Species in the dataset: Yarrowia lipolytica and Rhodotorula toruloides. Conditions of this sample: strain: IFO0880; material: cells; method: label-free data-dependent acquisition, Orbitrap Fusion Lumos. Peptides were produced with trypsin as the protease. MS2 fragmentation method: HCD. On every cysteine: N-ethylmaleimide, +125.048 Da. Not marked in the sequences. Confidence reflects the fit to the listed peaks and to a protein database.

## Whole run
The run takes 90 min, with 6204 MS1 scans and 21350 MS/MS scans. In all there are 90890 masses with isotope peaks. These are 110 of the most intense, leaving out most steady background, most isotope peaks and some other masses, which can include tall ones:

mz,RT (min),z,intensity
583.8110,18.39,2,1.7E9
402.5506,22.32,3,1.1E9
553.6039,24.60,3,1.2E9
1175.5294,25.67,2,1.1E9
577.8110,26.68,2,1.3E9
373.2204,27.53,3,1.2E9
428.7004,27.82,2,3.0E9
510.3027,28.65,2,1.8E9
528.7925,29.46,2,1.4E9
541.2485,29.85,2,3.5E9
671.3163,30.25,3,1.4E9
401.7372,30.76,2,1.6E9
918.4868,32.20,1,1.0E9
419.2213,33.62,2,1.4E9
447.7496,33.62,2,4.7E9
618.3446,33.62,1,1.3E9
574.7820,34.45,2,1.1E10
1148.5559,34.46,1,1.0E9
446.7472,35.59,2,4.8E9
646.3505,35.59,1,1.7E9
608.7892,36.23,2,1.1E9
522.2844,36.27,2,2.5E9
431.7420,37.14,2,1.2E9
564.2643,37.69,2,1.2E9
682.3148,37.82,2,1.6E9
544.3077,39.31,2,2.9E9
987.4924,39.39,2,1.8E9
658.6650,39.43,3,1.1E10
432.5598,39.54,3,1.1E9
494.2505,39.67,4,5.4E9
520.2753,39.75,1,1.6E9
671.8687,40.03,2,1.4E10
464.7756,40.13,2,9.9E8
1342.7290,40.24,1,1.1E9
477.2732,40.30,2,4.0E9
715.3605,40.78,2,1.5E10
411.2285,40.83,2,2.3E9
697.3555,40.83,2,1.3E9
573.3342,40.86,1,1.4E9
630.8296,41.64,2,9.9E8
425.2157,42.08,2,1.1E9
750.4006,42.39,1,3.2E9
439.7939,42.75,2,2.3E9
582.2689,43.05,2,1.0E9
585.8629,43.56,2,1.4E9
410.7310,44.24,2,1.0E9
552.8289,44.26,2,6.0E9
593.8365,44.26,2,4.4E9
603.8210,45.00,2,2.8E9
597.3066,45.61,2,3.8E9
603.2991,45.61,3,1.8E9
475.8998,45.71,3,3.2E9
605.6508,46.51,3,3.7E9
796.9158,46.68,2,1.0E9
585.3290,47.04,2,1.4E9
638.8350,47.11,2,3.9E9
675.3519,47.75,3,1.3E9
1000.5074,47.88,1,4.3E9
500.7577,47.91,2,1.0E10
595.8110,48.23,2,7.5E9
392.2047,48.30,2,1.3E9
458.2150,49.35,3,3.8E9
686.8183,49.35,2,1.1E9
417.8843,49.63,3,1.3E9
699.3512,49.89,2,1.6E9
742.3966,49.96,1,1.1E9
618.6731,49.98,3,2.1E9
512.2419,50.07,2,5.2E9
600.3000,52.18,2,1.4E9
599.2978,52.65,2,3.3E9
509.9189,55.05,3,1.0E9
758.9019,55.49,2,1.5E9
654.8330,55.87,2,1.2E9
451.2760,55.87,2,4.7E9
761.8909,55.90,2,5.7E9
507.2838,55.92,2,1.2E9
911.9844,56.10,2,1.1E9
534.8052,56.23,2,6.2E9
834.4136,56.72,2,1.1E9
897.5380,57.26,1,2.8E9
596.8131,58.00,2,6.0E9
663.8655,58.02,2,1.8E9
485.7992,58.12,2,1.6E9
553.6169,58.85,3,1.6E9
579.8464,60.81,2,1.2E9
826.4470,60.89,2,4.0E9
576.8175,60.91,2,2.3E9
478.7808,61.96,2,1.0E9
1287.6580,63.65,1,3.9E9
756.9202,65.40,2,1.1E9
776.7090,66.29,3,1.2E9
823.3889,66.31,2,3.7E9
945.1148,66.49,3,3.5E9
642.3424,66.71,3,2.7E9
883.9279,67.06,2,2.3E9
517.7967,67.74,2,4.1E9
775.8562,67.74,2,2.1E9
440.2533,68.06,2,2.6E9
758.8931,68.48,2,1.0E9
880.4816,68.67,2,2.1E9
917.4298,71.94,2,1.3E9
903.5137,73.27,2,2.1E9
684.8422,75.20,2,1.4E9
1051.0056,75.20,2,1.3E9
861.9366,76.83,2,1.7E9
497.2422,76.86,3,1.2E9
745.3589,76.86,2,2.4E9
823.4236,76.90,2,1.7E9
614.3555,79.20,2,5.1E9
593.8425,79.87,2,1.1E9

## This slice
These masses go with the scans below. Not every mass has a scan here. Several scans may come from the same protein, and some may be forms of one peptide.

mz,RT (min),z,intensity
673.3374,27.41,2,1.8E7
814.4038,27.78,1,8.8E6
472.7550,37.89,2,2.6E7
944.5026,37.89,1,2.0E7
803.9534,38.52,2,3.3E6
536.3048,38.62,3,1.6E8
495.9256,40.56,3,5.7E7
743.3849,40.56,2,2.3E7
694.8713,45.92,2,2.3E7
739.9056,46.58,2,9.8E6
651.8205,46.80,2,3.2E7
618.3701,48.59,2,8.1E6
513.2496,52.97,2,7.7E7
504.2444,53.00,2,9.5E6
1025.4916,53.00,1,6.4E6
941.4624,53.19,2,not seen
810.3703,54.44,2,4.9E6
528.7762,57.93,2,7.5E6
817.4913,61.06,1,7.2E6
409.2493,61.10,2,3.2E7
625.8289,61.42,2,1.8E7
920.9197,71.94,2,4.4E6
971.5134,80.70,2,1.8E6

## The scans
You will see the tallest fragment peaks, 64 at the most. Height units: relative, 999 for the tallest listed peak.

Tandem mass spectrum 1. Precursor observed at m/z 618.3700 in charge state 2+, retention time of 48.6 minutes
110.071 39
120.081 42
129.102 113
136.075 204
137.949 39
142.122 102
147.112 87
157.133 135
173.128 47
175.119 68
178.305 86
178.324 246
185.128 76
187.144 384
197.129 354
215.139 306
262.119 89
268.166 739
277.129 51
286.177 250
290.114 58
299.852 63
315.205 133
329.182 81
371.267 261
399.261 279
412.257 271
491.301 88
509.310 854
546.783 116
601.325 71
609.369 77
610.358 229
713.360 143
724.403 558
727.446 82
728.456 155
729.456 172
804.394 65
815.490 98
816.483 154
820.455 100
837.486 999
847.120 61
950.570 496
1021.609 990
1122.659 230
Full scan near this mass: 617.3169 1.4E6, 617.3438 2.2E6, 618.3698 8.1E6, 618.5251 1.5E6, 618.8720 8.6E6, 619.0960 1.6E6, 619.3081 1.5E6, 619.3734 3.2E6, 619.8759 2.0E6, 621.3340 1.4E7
Fragment annotation: 147.112 (y(1) +K), 315.205 (y(3) +PA), 412.257 (y(4) +P), 509.310 (y(5) +P), 610.358 (y(6) +T), 724.403 (y(7) +N), 837.486 (y(8) +L), 950.570 (y(9) +I), 1021.609 (y(10) +A), 1122.659 (y(11) +T), 215.139 (b(2) +IT), 286.177 (b(3) +A), 399.261 (b(4) +I), 129.102 (y(1)-H2O), 820.455 (y(8)-NH3), 197.129 (b(2)-H2O), 268.166 (b(3)-H2O), 187.144 (a(2)), 371.267 (a(4)), 609.369 (parent-H2O^2), 157.133 (internal AI-CO), 185.128 (internal AI), 329.182 (internal LNT)
Interpretation: ITAILNTPPPAK, confident, 99%

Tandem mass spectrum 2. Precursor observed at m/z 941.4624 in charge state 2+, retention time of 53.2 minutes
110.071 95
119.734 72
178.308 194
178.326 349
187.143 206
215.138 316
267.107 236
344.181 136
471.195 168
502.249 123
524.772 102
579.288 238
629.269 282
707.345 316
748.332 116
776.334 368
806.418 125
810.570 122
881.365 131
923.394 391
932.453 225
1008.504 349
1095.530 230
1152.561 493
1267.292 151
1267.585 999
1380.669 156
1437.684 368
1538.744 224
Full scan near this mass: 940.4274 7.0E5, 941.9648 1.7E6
Fragment annotation: 579.288 (y(5)), 707.345 (y(6) +Q), 806.418 (y(7) +V), 1008.504 (y(9) +TT), 1095.530 (y(10) +S), 1152.561 (y(11) +G), 1267.585 (y(12) +D), 1380.669 (y(13) +I), 1437.684 (y(14) +G), 1538.744 (y(15) +T), 215.138 (b(2) +TL), 344.181 (b(3) +E), 502.249 (b(5) +TG), 187.143 (a(2)), 932.453 (parent-H2O^2)
Interpretation: TLETGIDGSTTVQTAMTR, confident, 99%

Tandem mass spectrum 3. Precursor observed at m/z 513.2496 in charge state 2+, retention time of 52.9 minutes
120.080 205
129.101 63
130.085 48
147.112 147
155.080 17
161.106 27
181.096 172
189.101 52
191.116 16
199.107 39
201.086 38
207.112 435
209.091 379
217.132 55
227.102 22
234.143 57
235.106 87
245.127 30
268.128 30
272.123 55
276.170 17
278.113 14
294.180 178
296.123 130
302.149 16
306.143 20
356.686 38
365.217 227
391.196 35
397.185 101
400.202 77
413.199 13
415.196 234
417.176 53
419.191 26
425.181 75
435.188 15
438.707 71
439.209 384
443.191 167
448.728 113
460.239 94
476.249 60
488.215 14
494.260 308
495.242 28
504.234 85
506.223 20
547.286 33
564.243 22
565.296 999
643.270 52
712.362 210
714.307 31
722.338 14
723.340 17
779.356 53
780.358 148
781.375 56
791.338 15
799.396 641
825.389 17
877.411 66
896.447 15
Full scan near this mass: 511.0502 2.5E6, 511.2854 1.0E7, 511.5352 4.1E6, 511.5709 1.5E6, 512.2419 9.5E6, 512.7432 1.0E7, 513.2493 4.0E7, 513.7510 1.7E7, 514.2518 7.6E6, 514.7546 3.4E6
Fragment annotation: 147.112 (y(1) +K), 294.180 (y(2) +F), 365.217 (y(3) +A), 494.260 (y(4) +E), 565.296 (y(5) +A), 712.362 (y(6) +F), 356.686 (y(6)^2), 799.396 (y(7) +S), 400.202 (y(7)^2), 896.447 (y(8) +P), 448.728 (y(8)^2), 227.102 (b(2) +EP), 129.101 (y(1)-H2O), 130.085 (y(1)-NH3), 276.170 (y(2)-H2O), 476.249 (y(4)-H2O), 547.286 (y(5)-H2O), 391.196 (y(7)-H2O^2), 209.091 (b(2)-H2O), 296.123 (b(3)-H2O), 443.191 (b(4)-H2O), 643.270 (b(6)-H2O), 714.307 (b(7)-H2O), 199.107 (a(2)), 201.086 (internal AE), 207.112 (internal SF-CO), 235.106 (internal SF), 272.123 (internal AEA), 306.143 (internal SFA), 419.191 (internal FAEA), 435.188 (internal SFAE), 120.080 (F immonium)
Interpretation: EPSFAEAFK, confident, 99%
Probably mixed in: FPGFDPESK, charge 2, m/z 512.24; its peaks: 234.143 (y(2)), 245.127 (b(2)), 302.149 (b(3)), 460.239 (y(4)), 564.243 (b(5)), 722.338 (y(6)), 779.356 (y(7))

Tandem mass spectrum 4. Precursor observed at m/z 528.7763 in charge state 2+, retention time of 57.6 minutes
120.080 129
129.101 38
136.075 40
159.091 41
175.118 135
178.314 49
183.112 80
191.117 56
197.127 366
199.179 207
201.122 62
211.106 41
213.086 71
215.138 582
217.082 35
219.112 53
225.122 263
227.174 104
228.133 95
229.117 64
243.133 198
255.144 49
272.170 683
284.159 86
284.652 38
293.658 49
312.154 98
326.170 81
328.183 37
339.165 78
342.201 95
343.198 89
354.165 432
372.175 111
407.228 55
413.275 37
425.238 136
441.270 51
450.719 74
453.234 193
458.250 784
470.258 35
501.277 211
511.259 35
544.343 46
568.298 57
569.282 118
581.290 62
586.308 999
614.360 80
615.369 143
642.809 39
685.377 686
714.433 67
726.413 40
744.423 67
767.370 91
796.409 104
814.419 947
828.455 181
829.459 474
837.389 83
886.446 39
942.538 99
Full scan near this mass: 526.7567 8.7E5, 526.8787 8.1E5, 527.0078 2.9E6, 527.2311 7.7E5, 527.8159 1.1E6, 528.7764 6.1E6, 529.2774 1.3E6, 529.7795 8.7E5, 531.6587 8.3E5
Fragment annotation: 175.118 (y(1) +R), 272.170 (y(2) +P), 458.250 (y(3) +W), 586.308 (y(4) +Q), 293.658 (y(4)^2), 685.377 (y(5) +V), 814.419 (y(6) +E), 243.133 (b(2) +EL), 372.175 (b(3) +E), 255.144 (y(2)-NH3), 568.298 (y(4)-H2O), 569.282 (y(4)-NH3), 796.409 (y(6)-H2O), 225.122 (b(2)-H2O), 354.165 (b(3)-H2O), 453.234 (b(4)-H2O), 581.290 (b(5)-H2O), 767.370 (b(6)-H2O), 215.138 (a(2)), 201.122 (internal EV-CO), 211.106 (internal EV-H2O), 228.133 (internal VQ), 229.117 (internal EV), 342.201 (internal LEV), 470.258 (internal LEVQ), 159.091 (W immonium)
Interpretation: ELEVQWPR, confident, 99%

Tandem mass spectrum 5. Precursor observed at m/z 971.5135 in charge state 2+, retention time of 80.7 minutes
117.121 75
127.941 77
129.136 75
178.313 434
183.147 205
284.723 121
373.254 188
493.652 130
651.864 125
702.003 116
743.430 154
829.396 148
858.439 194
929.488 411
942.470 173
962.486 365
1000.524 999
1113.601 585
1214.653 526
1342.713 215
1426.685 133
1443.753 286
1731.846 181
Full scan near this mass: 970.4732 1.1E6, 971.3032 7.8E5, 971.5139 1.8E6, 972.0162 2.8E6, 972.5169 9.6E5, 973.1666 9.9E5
Fragment annotation: 373.254 (y(3) +VVR), 743.430 (y(7)), 929.488 (y(9) +AD), 1000.524 (y(10) +A), 1113.601 (y(11) +I), 1214.653 (y(12) +T), 1342.713 (y(13) +Q), 1443.753 (y(14) +T), 1731.846 (y(17) +SNS), 829.396 (b(8)), 942.470 (b(9) +I), 183.147 (a(2)), 962.486 (parent-H2O^2)
Interpretation: PLSNSTQTIAADLAADVVR, probable, 90%

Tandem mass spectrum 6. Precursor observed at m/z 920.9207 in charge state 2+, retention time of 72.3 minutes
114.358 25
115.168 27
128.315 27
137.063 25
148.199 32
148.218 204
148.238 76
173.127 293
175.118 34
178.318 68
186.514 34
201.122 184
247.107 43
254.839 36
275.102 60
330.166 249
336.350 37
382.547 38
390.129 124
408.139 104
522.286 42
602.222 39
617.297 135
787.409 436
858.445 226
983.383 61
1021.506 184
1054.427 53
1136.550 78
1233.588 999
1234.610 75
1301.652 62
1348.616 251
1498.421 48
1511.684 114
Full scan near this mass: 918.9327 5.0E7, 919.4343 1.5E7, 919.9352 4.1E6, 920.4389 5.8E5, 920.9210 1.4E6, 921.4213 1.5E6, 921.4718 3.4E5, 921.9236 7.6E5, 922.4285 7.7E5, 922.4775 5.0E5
Fragment annotation: 175.118 (y(1) +R), 787.409 (y(6)), 858.445 (y(7) +A), 1021.506 (y(8) +Y), 1136.550 (y(9) +D), 1233.588 (y(10) +P), 617.297 (y(10)^2), 1348.616 (y(11) +D), 1511.684 (y(12) +Y), 201.122 (b(2) +SI), 330.166 (b(3) +E), 983.383 (b(8)), 1054.427 (b(9) +A), 173.127 (a(2)), 390.129 (internal EYD-H2O), 408.139 (internal EYD)
Interpretation: SIEYDPDYAPSWLER, confident, 99%

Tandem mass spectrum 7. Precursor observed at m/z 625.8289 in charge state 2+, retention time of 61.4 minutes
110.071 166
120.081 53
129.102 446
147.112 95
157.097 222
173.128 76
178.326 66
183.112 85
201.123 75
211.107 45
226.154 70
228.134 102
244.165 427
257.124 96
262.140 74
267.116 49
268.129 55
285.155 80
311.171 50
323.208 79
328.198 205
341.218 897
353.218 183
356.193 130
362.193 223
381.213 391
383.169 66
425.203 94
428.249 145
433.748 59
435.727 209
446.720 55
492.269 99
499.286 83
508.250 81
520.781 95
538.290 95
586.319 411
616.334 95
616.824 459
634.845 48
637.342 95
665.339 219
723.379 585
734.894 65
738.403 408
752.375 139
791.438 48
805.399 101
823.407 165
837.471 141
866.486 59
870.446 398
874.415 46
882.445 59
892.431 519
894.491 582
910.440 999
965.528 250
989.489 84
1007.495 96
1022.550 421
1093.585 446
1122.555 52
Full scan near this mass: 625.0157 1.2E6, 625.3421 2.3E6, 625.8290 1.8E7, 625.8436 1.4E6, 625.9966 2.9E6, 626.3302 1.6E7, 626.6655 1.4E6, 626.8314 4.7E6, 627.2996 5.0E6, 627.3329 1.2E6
Fragment annotation: 147.112 (y(1) +K), 244.165 (y(2) +P), 341.218 (y(3) +P), 428.249 (y(4) +S), 499.286 (y(5) +A), 586.319 (y(6) +S), 723.379 (y(7) +H), 362.193 (y(7)^2), 870.446 (y(8) +F), 435.727 (y(8)^2), 492.269 (y(9)^2 +L), 520.781 (y(10)^2 +G), 211.107 (b(2) +LN[Ammonia-loss]), 268.129 (b(3) +G), 381.213 (b(4) +L), 665.339 (b(6) +FH), 752.375 (b(7) +S), 823.407 (b(8) +A), 910.440 (b(9) +S), 1007.495 (b(10) +P), 129.102 (y(1)-H2O), 226.154 (y(2)-H2O), 323.208 (y(3)-H2O), 965.528 (y(9)-H2O), 1022.550 (y(10)-H2O), 805.399 (b(8)-H2O), 892.431 (b(9)-H2O), 446.720 (b(9)-H2O^2), 989.489 (b(10)-H2O), 183.112 (a(2)), 353.218 (a(4)), 637.342 (a(6)), 882.445 (a(9)), 616.824 (parent-H2O^2), 383.169 (internal HSAS), 110.071 (H immonium), 120.081 (F immonium)
Interpretation: LN[Ammonia-loss]GLFHSASPPK, likely, 70%; none of these, unlikely, 30%

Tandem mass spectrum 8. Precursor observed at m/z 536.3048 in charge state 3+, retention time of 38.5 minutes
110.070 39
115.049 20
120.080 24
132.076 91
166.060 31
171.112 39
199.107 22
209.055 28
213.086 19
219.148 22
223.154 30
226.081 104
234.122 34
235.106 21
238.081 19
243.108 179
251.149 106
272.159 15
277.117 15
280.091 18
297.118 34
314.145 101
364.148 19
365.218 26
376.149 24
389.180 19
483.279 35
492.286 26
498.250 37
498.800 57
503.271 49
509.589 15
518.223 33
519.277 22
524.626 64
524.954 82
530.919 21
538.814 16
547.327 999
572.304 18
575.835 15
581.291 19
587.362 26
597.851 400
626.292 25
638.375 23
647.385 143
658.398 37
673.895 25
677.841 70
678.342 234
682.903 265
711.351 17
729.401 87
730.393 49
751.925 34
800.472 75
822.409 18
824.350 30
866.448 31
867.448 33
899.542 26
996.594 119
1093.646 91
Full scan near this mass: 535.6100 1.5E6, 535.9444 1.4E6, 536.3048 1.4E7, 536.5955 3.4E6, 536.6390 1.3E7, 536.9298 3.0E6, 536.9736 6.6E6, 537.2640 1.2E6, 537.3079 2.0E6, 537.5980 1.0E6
Fragment annotation: 587.362 (y(5)), 658.398 (y(6) +A), 365.218 (y(7)^2 +A), 800.472 (y(8) +A), 899.542 (y(9) +V), 996.594 (y(10) +P), 498.800 (y(10)^2), 1093.646 (y(11) +P), 547.327 (y(11)^2), 597.851 (y(12)^2 +T), 647.385 (y(13)^2 +V), 682.903 (y(14)^2 +A), 243.108 (b(2) +NQ), 314.145 (b(3) +A), 538.814 (y(11)-NH3^2), 638.375 (y(13)-H2O^2), 673.895 (y(14)-H2O^2), 226.081 (b(2)-NH3), 297.118 (b(3)-NH3), 171.112 (internal AV), 199.107 (internal TP), 272.159 (internal AVT)
Interpretation: NQAVTPPVAAANGLRK, confident, 99%

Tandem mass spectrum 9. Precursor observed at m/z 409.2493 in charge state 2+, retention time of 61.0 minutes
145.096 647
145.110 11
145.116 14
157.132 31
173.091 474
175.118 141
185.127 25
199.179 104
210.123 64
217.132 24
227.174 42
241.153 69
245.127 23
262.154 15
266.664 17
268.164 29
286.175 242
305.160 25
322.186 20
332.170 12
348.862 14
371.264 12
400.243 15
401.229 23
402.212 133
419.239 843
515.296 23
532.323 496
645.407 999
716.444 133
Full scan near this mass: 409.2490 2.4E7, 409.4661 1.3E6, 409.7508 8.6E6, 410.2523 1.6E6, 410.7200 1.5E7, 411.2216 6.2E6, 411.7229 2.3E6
Fragment annotation: 175.118 (y(1) +R), 322.186 (y(2) +F), 419.239 (y(3) +P), 532.323 (y(4) +L), 266.664 (y(4)^2), 645.407 (y(5) +L), 716.444 (y(6) +A), 173.091 (b(2) +TA), 286.175 (b(3) +L), 305.160 (y(2)-NH3), 401.229 (y(3)-H2O), 402.212 (y(3)-NH3), 515.296 (y(4)-NH3), 268.164 (b(3)-H2O), 145.096 (a(2)), 400.243 (parent-H2O^2), 157.132 (internal AL-CO), 185.127 (internal AL), 199.179 (internal LL-CO), 217.132 (internal PF-CO), 227.174 (internal LL), 245.127 (internal PF)
Interpretation: TALLPFR, confident, 99%

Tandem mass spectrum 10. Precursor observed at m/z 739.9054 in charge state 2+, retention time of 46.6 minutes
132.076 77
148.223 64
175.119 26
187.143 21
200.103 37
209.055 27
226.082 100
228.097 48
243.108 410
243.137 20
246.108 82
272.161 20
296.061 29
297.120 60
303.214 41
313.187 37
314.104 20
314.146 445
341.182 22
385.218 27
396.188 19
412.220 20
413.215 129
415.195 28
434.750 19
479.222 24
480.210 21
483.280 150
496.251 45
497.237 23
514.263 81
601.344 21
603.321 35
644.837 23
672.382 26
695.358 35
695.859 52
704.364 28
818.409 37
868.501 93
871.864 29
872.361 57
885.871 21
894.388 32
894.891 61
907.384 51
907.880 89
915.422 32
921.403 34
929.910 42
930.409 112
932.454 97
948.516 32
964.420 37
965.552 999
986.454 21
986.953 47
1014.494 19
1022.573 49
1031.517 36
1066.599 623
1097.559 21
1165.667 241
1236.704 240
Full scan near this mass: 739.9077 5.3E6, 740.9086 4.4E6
Relative to scan 8, this peptide measures about 128.10 Da lighter. Shared peaks include scan 8's b(2) and b(3). Moved by the same mass, divided by the ion's charge: scan 8's y(8) to 672.382 (y(7) here), y(10) to 868.501 (y(9) here), y(10)^2 to 434.750 (y(9)^2 here), y(11) to 965.552 (y(10) here), y(11)^2 to 483.280 (y(10)^2 here).
Fragment annotation: 175.119 (y(1) +R), 601.344 (y(6)), 672.382 (y(7) +A), 868.501 (y(9) +PV), 434.750 (y(9)^2), 965.552 (y(10) +P), 483.280 (y(10)^2), 1066.599 (y(11) +T), 1165.667 (y(12) +V), 1236.704 (y(13) +A), 243.108 (b(2) +NQ), 314.146 (b(3) +A), 413.215 (b(4) +V), 514.263 (b(5) +T), 226.082 (b(2)-NH3), 297.120 (b(3)-NH3), 396.188 (b(4)-NH3), 496.251 (b(5)-H2O), 497.237 (b(5)-NH3), 385.218 (a(4)), 200.103 (internal QA), 272.161 (internal AVT), 313.187 (internal VAAA)
Interpretation: NQAVTPPVAAANGLR, confident, 99%

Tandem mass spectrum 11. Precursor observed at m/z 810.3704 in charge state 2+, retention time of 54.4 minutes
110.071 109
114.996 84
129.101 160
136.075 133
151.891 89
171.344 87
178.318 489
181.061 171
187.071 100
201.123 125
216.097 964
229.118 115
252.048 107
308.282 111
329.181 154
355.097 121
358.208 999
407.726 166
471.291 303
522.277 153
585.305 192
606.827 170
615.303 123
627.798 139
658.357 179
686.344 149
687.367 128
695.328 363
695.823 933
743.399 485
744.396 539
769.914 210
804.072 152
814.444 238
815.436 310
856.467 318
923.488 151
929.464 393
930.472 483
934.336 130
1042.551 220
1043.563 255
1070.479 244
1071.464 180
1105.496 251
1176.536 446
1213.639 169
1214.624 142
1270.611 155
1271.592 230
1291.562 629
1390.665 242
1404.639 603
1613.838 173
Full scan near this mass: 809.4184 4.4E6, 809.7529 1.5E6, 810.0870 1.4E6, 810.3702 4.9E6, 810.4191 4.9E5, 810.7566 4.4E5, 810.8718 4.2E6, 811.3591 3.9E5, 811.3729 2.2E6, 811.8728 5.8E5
Fragment annotation: 358.208 (y(3) +PNK), 471.291 (y(4) +L), 1105.496 (y(8)), 1176.536 (y(9) +A), 1291.562 (y(10) +D), 1404.639 (y(11) +L), 216.097 (b(2) +SQ), 329.181 (b(3) +L), 129.101 (y(1)-H2O), 136.075 (Y immonium)
Interpretation: SQLDACNEYLPNK, confident, 99%
Probably mixed in: RNNTVTGIGGGGEGLLDAPIDRDK, charge 3, m/z 809.08; its peaks: 585.305 (b(5)), 743.399 (y(6)), 814.444 (y(7)), 856.467 (b(8)), 929.464 (y(8)), 1042.551 (y(9)), 1270.611 (b(14))

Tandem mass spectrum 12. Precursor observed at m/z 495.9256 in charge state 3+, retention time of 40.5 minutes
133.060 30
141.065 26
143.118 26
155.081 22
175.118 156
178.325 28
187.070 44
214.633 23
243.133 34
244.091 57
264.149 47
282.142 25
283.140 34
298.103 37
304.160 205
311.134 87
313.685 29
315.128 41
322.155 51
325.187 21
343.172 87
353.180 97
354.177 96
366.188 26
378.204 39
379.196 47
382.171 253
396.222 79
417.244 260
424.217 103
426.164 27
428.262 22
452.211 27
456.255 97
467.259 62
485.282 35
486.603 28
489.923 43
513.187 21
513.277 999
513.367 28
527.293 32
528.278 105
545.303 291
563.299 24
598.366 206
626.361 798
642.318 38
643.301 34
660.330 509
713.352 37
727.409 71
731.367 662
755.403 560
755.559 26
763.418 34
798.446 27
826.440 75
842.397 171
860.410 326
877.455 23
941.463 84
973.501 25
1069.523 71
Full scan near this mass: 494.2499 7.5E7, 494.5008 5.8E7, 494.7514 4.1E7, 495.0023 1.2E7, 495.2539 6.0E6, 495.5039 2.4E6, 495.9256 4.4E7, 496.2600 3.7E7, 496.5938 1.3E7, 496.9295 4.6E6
Fragment annotation: 175.118 (y(1) +R), 304.160 (y(2) +E), 417.244 (y(3) +I), 545.303 (y(4) +Q), 660.330 (y(5) +D), 731.367 (y(6) +A), 366.188 (y(6)^2), 860.410 (y(7) +E), 973.501 (y(8) +L), 343.172 (b(3) +RGE), 456.255 (b(4) +I), 513.277 (b(5) +G), 626.361 (b(6) +L), 313.685 (b(6)^2), 755.403 (b(7) +E), 378.204 (b(7)^2), 826.440 (b(8) +A), 941.463 (b(9) +D), 1069.523 (b(10) +Q), 527.293 (y(4)-H2O), 528.278 (y(4)-NH3), 264.149 (y(4)-H2O^2), 642.318 (y(5)-H2O), 643.301 (y(5)-NH3), 322.155 (y(5)-NH3^2), 713.352 (y(6)-H2O), 842.397 (y(7)-H2O), 563.299 (y(10)-H2O^2), 428.262 (a(4)), 485.282 (a(5)), 598.366 (a(6)), 727.409 (a(7)), 798.446 (a(8)), 489.923 (parent-H2O^3), 187.070 (internal GE), 243.133 (internal EI), 244.091 (internal DQ), 315.128 (internal ADQ)
Interpretation: RGEIGLEADQIER, confident, 99%

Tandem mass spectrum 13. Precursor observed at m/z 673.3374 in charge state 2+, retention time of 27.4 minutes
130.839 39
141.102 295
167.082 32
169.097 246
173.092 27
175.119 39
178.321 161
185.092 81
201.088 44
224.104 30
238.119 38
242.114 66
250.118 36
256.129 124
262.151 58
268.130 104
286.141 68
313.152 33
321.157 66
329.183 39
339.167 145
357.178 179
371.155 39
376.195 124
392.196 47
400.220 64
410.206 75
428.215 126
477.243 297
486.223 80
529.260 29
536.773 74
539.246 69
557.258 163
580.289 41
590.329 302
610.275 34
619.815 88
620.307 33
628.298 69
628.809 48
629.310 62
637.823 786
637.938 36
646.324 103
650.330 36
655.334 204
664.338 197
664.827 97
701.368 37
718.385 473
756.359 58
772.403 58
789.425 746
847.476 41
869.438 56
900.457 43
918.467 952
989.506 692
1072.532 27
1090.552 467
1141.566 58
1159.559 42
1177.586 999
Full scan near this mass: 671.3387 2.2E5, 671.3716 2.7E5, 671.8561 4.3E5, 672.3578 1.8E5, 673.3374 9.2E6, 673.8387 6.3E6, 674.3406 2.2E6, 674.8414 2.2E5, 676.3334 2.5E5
Fragment annotation: 175.119 (y(1) +R), 262.151 (y(2) +S), 376.195 (y(3) +N), 477.243 (y(4) +T), 590.329 (y(5) +L), 718.385 (y(6) +Q), 789.425 (y(7) +A), 918.467 (y(8) +E), 989.506 (y(9) +A), 1090.552 (y(10) +T), 1177.586 (y(11) +S), 637.823 (y(12)^2 +P), 169.097 (b(2) +AP), 256.129 (b(3) +S), 357.178 (b(4) +T), 428.215 (b(5) +A), 557.258 (b(6) +E), 628.298 (b(7) +A), 756.359 (b(8) +Q), 869.438 (b(9) +L), 701.368 (y(6)-NH3), 772.403 (y(7)-NH3), 900.457 (y(8)-H2O), 1072.532 (y(10)-H2O), 536.773 (y(10)-H2O^2), 580.289 (y(11)-H2O^2), 629.310 (y(12)-NH3^2), 238.119 (b(3)-H2O), 339.167 (b(4)-H2O), 410.206 (b(5)-H2O), 539.246 (b(6)-H2O), 141.102 (a(2)), 329.183 (a(4)), 400.220 (a(5)), 529.260 (a(6)), 664.338 (parent-H2O^2), 664.827 (parent-NH3^2), 167.082 (internal PS-H2O), 173.092 (internal TA), 185.092 (internal PS), 201.088 (internal AE), 268.130 (internal PST-H2O), 286.141 (internal PST), 486.223 (internal PSTAE)
Interpretation: APSTAEAQLTNSR, confident, 99%

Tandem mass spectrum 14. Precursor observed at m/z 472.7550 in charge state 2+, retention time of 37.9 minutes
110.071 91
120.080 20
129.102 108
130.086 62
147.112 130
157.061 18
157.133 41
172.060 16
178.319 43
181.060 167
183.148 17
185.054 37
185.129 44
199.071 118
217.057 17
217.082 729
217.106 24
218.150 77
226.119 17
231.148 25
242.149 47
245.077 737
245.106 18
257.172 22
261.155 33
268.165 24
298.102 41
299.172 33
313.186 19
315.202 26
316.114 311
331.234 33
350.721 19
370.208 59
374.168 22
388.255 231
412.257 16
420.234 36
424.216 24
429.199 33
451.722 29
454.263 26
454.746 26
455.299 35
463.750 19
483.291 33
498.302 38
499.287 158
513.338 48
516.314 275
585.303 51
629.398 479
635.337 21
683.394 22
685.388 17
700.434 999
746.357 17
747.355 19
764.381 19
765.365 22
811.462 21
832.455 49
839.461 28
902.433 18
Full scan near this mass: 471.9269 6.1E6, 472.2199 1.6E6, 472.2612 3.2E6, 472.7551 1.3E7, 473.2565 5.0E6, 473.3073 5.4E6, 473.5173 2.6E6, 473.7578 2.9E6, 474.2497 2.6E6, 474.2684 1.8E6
Fragment annotation: 147.112 (y(1) +K), 218.150 (y(2) +A), 331.234 (y(3) +L), 388.255 (y(4) +G), 516.314 (y(5) +Q), 629.398 (y(6) +L), 315.202 (y(6)^2), 700.434 (y(7) +A), 350.721 (y(7)^2), 245.077 (b(2) +DE), 316.114 (b(3) +A), 429.199 (b(4) +L), 129.102 (y(1)-H2O), 130.086 (y(1)-NH3), 499.287 (y(5)-NH3), 811.462 (y(8)-H2O), 298.102 (b(3)-H2O), 217.082 (a(2)), 463.750 (parent-H2O^2), 157.133 (internal AL-CO), 185.129 (internal AL), 242.149 (internal LQ), 299.172 (internal LQG), 313.186 (internal ALQ), 370.208 (internal ALQG), 412.257 (internal LQGL)
Interpretation: DEALQGLAK, confident, 99%

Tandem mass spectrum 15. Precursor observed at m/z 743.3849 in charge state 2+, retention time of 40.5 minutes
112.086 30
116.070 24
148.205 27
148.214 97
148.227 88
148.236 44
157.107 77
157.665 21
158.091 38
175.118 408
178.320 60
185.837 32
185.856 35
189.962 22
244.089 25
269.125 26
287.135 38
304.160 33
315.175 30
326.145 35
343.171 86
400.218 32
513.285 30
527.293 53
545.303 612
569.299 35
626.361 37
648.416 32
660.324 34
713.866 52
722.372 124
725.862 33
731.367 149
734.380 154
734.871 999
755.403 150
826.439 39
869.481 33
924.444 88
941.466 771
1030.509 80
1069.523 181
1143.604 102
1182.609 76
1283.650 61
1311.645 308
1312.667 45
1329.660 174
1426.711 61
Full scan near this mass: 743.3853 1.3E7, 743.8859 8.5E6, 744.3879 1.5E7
The same neutral mass as scan 12, at another charge and at about the same time. The peaks in common include that scan's b(8), b(9), b(10), y(1), y(2), y(4), y(5) and y(6).
Fragment annotation: 175.118 (y(1) +R), 304.160 (y(2) +E), 545.303 (y(4) +QI), 660.324 (y(5) +D), 731.367 (y(6) +A), 1030.509 (y(9) +GLE), 1143.604 (y(10) +I), 1329.660 (y(12) +GE), 343.171 (b(3) +RGE), 626.361 (b(6) +IGL), 755.403 (b(7) +E), 826.439 (b(8) +A), 941.466 (b(9) +D), 1069.523 (b(10) +Q), 1182.609 (b(11) +I), 1311.645 (b(12) +E), 157.107 (y(1)-H2O), 158.091 (y(1)-NH3), 287.135 (y(2)-NH3), 400.218 (y(3)-NH3), 527.293 (y(4)-H2O), 326.145 (b(3)-NH3), 924.444 (b(9)-NH3), 315.175 (a(3)), 1283.650 (a(12)), 734.380 (parent-H2O^2), 734.871 (parent-NH3^2), 112.086 (R-NH3 immonium)
Interpretation: RGEIGLEADQIER, confident, 99%

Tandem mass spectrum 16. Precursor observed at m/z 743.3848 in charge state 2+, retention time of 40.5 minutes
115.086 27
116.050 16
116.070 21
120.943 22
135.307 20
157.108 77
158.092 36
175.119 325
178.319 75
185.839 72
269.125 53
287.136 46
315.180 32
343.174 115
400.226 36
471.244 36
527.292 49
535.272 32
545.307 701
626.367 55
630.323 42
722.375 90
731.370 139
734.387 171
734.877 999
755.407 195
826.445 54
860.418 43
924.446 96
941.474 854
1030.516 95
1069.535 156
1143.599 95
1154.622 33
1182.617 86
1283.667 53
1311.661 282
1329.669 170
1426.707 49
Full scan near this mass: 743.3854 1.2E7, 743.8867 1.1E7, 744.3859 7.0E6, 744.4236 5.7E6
Same neutral mass as scan 12, in a different charge state and at about the same time. Shared peaks include that scan's b(7), b(8), b(9), b(10), y(1), y(4), y(6) and y(7).
Fragment annotation: 175.119 (y(1) +R), 545.307 (y(4) +QIE), 731.370 (y(6) +AD), 860.418 (y(7) +E), 1030.516 (y(9) +GL), 1143.599 (y(10) +I), 1329.669 (y(12) +GE), 343.174 (b(3) +RGE), 626.367 (b(6) +IGL), 755.407 (b(7) +E), 826.445 (b(8) +A), 941.474 (b(9) +D), 471.244 (b(9)^2), 1069.535 (b(10) +Q), 535.272 (b(10)^2), 1182.617 (b(11) +I), 1311.661 (b(12) +E), 157.108 (y(1)-H2O), 158.092 (y(1)-NH3), 287.136 (y(2)-NH3), 400.226 (y(3)-NH3), 527.292 (y(4)-H2O), 924.446 (b(9)-NH3), 315.180 (a(3)), 1154.622 (a(11)), 1283.667 (a(12)), 734.387 (parent-H2O^2), 734.877 (parent-NH3^2)
Interpretation: RGEIGLEADQIER, confident, 99%

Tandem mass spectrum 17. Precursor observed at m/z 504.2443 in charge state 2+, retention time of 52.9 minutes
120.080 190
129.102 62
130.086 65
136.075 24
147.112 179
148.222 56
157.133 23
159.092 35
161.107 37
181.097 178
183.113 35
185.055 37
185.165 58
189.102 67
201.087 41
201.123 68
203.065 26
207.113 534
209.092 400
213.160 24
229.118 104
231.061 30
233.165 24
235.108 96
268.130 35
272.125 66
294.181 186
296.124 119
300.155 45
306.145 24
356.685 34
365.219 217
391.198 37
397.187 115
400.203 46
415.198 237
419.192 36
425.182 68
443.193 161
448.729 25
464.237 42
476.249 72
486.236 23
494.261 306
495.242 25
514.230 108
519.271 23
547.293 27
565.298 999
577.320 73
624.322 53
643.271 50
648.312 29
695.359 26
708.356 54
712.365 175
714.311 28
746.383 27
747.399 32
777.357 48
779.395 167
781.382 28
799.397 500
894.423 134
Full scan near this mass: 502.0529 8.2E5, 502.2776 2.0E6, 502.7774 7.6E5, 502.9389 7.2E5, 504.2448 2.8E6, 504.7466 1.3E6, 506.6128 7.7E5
Relative to scan 3, this peptide measures about 18.01 Da lighter. The peaks in common include that scan's y(3), y(4), y(5), y(6), y(6)^2, y(7), y(7)^2 and y(8)^2. Moved by the same mass: scan 3's b(2) to 209.092.
Fragment annotation: 147.112 (y(1) +K), 294.181 (y(2) +F), 365.219 (y(3) +A), 494.261 (y(4) +E), 565.298 (y(5) +A), 712.365 (y(6) +F), 356.685 (y(6)^2), 799.397 (y(7) +S), 400.203 (y(7)^2), 448.729 (y(8)^2 +P), 209.092 (b(2) +[Glu->pyro-Glu]-EP), 296.124 (b(3) +S), 443.193 (b(4) +F), 514.230 (b(5) +A), 643.271 (b(6) +E), 714.311 (b(7) +A), 129.102 (y(1)-H2O), 130.086 (y(1)-NH3), 476.249 (y(4)-H2O), 547.293 (y(5)-H2O), 781.382 (y(7)-H2O), 391.198 (y(7)-H2O^2), 425.182 (b(4)-H2O), 181.097 (a(2)), 268.130 (a(3)), 415.198 (a(4)), 486.236 (a(5)), 495.242 (parent-H2O^2), 201.087 (internal AE), 207.113 (internal SF-CO), 235.108 (internal SF), 272.125 (internal AEA), 306.145 (internal SFA), 419.192 (internal FAEA), 120.080 (F immonium)
Interpretation: [Glu->pyro-Glu]-EPSFAEAFK, probable, 90%

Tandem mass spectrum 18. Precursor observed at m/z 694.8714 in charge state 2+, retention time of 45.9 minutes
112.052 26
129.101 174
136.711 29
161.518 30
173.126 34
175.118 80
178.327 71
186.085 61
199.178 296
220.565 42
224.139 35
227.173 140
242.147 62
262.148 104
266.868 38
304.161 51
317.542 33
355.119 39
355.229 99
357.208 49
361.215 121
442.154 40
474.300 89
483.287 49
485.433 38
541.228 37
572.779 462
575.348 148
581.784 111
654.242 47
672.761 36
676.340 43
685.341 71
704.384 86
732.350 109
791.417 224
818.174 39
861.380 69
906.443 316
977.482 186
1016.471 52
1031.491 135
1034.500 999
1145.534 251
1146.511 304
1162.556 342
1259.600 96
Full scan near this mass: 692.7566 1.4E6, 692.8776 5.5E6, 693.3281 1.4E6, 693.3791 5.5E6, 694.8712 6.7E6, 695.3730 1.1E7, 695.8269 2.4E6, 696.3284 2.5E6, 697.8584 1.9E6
Fragment annotation: 175.118 (y(1) +R), 262.148 (y(2) +S), 361.215 (y(3) +V), 474.300 (y(4) +L), 575.348 (y(5) +T), 704.384 (y(6) +E), 791.417 (y(7) +S), 906.443 (y(8) +D), 977.482 (y(9) +A), 1034.500 (y(10) +G), 1162.556 (y(11) +Q), 581.784 (y(11)^2), 227.173 (b(2) +LL), 355.229 (b(3) +Q), 483.287 (b(5) +GA), 685.341 (b(7) +DS), 1145.534 (y(11)-NH3), 572.779 (y(11)-H2O^2), 199.178 (a(2)), 186.085 (internal QG), 242.147 (internal LQ)
Interpretation: LLQGADSETLVSR, confident, 99%
Probably mixed in: KIDGLEGLEEER, charge 2, m/z 694.36; its peaks: 357.208 (b(3)), 861.380 (y(7)), 1031.491 (y(9)), 1146.511 (y(10)), 1259.600 (y(11))

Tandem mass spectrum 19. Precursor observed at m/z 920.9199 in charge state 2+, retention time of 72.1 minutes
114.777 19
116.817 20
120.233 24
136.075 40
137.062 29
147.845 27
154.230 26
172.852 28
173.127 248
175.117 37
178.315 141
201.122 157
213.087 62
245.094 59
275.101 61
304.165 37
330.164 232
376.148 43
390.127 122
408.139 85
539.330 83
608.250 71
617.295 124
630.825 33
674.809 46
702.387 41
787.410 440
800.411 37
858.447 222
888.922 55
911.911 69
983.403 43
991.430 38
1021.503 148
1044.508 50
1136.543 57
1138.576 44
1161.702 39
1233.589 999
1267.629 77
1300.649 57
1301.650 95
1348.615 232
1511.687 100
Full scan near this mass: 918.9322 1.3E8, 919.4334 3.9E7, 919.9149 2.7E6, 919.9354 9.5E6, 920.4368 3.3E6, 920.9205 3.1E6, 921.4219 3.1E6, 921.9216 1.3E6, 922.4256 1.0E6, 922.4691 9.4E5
Same precursor as scan 6 and at about the same time. Recurring here: scan 6's y(6), y(7), y(8), y(9), y(10), y(10)^2, y(11) and y(12).
Fragment annotation: 175.117 (y(1) +R), 304.165 (y(2) +E), 787.410 (y(6)), 858.447 (y(7) +A), 1021.503 (y(8) +Y), 1136.543 (y(9) +D), 1233.589 (y(10) +P), 617.295 (y(10)^2), 1348.615 (y(11) +D), 674.809 (y(11)^2), 1511.687 (y(12) +Y), 201.122 (b(2) +SI), 330.164 (b(3) +E), 608.250 (b(5) +YD), 983.403 (b(8) +PDY), 173.127 (a(2)), 911.911 (parent-H2O^2), 213.087 (internal DP), 376.148 (internal YDP), 390.127 (internal EYD-H2O), 408.139 (internal EYD), 136.075 (Y immonium)
Interpretation: SIEYDPDYAPSWLER, confident, 99%

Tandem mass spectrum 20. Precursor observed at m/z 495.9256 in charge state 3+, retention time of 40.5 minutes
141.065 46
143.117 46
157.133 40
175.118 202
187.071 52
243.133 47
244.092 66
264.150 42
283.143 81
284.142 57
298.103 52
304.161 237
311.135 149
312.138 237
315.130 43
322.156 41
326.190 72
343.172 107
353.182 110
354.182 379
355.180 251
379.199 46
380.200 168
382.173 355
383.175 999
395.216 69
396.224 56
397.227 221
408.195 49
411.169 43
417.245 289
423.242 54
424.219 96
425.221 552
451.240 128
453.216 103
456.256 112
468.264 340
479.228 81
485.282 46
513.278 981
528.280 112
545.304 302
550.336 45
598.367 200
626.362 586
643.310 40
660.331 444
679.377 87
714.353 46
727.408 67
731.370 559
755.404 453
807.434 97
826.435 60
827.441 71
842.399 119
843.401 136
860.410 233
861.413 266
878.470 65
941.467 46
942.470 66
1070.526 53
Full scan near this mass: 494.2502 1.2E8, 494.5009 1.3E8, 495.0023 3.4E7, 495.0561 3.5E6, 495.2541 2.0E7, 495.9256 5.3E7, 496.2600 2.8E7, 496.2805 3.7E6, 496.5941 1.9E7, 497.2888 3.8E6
Same precursor as scan 12 and at about the same time. The peaks in common include scan 12's b(9), y(1), y(2), y(3), y(4), y(5), y(6) and y(7).
Fragment annotation: 175.118 (y(1) +R), 304.161 (y(2) +E), 417.245 (y(3) +I), 545.304 (y(4) +Q), 660.331 (y(5) +D), 731.370 (y(6) +A), 860.410 (y(7) +E), 343.172 (b(3) +RGE), 456.256 (b(4) +I), 513.278 (b(5) +G), 626.362 (b(6) +L), 755.404 (b(7) +E), 826.435 (b(8) +A), 941.467 (b(9) +D), 528.280 (y(4)-NH3), 264.150 (y(4)-H2O^2), 643.310 (y(5)-NH3), 322.156 (y(5)-NH3^2), 842.399 (y(7)-H2O), 485.282 (a(5)), 598.367 (a(6)), 727.408 (a(7)), 187.071 (internal GE), 243.133 (internal EI), 244.092 (internal DQ), 315.130 (internal ADQ)
Interpretation: RGEIGLEADQIER, confident, 99%

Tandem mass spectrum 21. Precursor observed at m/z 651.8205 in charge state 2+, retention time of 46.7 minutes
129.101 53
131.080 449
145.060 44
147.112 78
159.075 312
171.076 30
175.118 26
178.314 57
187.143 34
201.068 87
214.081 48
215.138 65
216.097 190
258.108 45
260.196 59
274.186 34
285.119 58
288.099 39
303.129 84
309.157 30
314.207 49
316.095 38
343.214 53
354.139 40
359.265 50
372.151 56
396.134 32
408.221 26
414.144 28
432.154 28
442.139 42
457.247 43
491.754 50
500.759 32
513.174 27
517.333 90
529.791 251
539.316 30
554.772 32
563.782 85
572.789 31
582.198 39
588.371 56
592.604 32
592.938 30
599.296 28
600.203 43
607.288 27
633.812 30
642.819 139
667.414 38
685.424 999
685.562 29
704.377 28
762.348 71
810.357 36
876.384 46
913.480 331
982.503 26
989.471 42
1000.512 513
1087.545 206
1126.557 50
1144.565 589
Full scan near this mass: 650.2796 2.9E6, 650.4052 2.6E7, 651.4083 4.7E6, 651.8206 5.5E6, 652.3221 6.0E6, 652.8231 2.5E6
Fragment annotation: 147.112 (y(1) +K), 260.196 (y(2) +L), 359.265 (y(3) +V), 517.333 (y(5) +GT), 588.371 (y(6) +A), 685.424 (y(7) +P), 343.214 (y(7)^2), 913.480 (y(8) +C), 457.247 (y(8)^2), 1000.512 (y(9) +S), 500.759 (y(9)^2), 1087.545 (y(10) +S), 1144.565 (y(11) +G), 572.789 (y(11)^2), 159.075 (b(2) +SA), 216.097 (b(3) +G), 303.129 (b(4) +S), 129.101 (y(1)-H2O), 667.414 (y(7)-H2O), 982.503 (y(9)-H2O), 491.754 (y(9)-H2O^2), 1126.557 (y(11)-H2O), 563.782 (y(11)-H2O^2), 599.296 (y(12)-H2O^2), 285.119 (b(4)-H2O), 372.151 (b(5)-H2O), 600.203 (b(6)-H2O), 131.080 (a(2)), 642.819 (parent-H2O^2), 145.060 (internal GS), 288.099 (internal SC-CO), 314.207 (internal TVL), 316.095 (internal SC), 539.316 (internal PAGTVL)
Interpretation: SAGSSCPAGTVLK, confident, 99%

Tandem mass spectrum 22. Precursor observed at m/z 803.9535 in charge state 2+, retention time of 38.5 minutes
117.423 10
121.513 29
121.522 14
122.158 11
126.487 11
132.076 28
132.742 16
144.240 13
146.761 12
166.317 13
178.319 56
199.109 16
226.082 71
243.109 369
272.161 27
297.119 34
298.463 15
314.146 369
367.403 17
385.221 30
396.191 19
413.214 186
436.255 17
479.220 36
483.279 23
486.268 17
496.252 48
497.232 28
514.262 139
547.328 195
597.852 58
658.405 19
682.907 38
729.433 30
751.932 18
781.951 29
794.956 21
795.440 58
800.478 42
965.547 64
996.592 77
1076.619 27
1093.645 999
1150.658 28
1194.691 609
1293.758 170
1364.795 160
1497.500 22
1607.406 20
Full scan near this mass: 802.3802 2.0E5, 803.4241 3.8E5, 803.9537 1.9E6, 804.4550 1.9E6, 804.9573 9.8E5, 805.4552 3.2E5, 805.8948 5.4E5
The same neutral mass as scan 8, at another charge and at about the same time. The peaks in common include that scan's b(3), y(6), y(8), y(10), y(11), y(11)^2, y(12)^2 and y(14)^2.
Fragment annotation: 658.405 (y(6)), 729.433 (y(7) +A), 800.478 (y(8) +A), 996.592 (y(10) +PV), 1093.645 (y(11) +P), 547.328 (y(11)^2), 1194.691 (y(12) +T), 597.852 (y(12)^2), 1293.758 (y(13) +V), 1364.795 (y(14) +A), 682.907 (y(14)^2), 243.109 (b(2) +NQ), 314.146 (b(3) +A), 413.214 (b(4) +V), 514.262 (b(5) +T), 1076.619 (y(11)-NH3), 226.082 (b(2)-NH3), 297.119 (b(3)-NH3), 396.191 (b(4)-NH3), 496.252 (b(5)-H2O), 497.232 (b(5)-NH3), 385.221 (a(4)), 486.268 (a(5)), 794.956 (parent-H2O^2), 795.440 (parent-NH3^2), 199.109 (internal TP), 272.161 (internal AVT), 436.255 (internal PPVAA)
Interpretation: NQAVTPPVAAANGLRK, confident, 99%

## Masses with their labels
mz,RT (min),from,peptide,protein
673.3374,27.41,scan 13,APSTAEAQLTNSR,Autophagy-related protein 11 (A0A0K3CFH6)
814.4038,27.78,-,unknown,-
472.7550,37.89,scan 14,DEALQGLAK,Mitochondrial protein Pet127-domain containing protein (A0A0K3CIE5)
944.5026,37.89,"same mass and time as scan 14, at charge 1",DEALQGLAK,Mitochondrial protein Pet127-domain containing protein (A0A0K3CIE5)
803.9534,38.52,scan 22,NQAVTPPVAAANGLRK,60Kd inner membrane protein-domain containing protein (A0A0K3CL17)
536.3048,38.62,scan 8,NQAVTPPVAAANGLRK,60Kd inner membrane protein-domain containing protein (A0A0K3CL17)
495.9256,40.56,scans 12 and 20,RGEIGLEADQIER,BY PROTMAP: gi|342319625|gb|EGU11572.1| Importin [Rhodotorula glutinis ATCC 204091] (A0A0K3CEL4)
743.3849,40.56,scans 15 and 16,RGEIGLEADQIER,BY PROTMAP: gi|342319625|gb|EGU11572.1| Importin [Rhodotorula glutinis ATCC 204091] (A0A0K3CEL4)
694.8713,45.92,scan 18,LLQGADSETLVSR,Autophagy-related protein 11 (A0A0K3CFH6)
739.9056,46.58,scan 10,NQAVTPPVAAANGLR,60Kd inner membrane protein-domain containing protein (A0A0K3CL17)
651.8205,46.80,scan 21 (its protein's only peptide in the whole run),SAGSSCPAGTVLK,Large ribosomal subunit protein mL54 (A0A0K3CK99) (rests on one peptide)
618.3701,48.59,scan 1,ITAILNTPPPAK,Autophagy-related protein 11 (A0A0K3CFH6)
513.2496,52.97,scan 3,EPSFAEAFK,60Kd inner membrane protein-domain containing protein (A0A0K3CL17)
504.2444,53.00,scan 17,[Glu->pyro-Glu]-EPSFAEAFK,60Kd inner membrane protein-domain containing protein (A0A0K3CL17)
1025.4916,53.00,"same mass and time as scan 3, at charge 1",EPSFAEAFK,60Kd inner membrane protein-domain containing protein (A0A0K3CL17)
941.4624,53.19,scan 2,TLETGIDGSTTVQTAMTR,60Kd inner membrane protein-domain containing protein (A0A0K3CL17)
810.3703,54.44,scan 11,SQLDACNEYLPNK,Mitochondrial protein Pet127-domain containing protein (A0A0K3CIE5)
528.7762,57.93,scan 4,ELEVQWPR,Mitochondrial protein Pet127-domain containing protein (A0A0K3CIE5)
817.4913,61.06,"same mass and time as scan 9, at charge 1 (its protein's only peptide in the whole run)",TALLPFR,RHTO0S06e05512g1_1 (A0A061AX04) (rests on one peptide)
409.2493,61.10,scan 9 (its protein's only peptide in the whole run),TALLPFR,RHTO0S06e05512g1_1 (A0A061AX04) (rests on one peptide)
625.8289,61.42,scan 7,LN[Ammonia-loss]GLFHSASPPK (uncertain),"Mitochondrial protein Pet127-domain containing protein (A0A0K3CIE5), if the peptide is right"
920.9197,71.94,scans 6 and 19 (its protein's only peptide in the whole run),SIEYDPDYAPSWLER,RHTO0S15e02190g1_1 (A0A061BIT1) (rests on one peptide)
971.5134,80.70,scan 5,PLSNSTQTIAADLAADVVR,60Kd inner membrane protein-domain containing protein (A0A0K3CL17)

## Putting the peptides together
- Scans 1, 13 and 18: 3 peptides of Autophagy-related protein 11 (FGENESH: predicted gene_3.268, A0A0K3CFH6). These scans cover residues 850-861, 1067-1079 and 1346-1358 of its 1462 residues.
- Scans 2, 3, 5, 8, 10, 17 and 22: 5 peptides of 60Kd inner membrane protein-domain containing protein (FGENESH: predicted gene_13.25, A0A0K3CL17). These scans cover residues 333-350, 420-428, 463-478 and 483-501 of its 558 residues.
- Scans 4, 11 and 14: 3 peptides of Mitochondrial protein Pet127-domain containing protein (FGENESH: predicted gene_5.397, A0A0K3CIE5). These scans cover residues 286-293, 508-516 and 649-661 of its 1017 residues. Scan 7 may belong here too.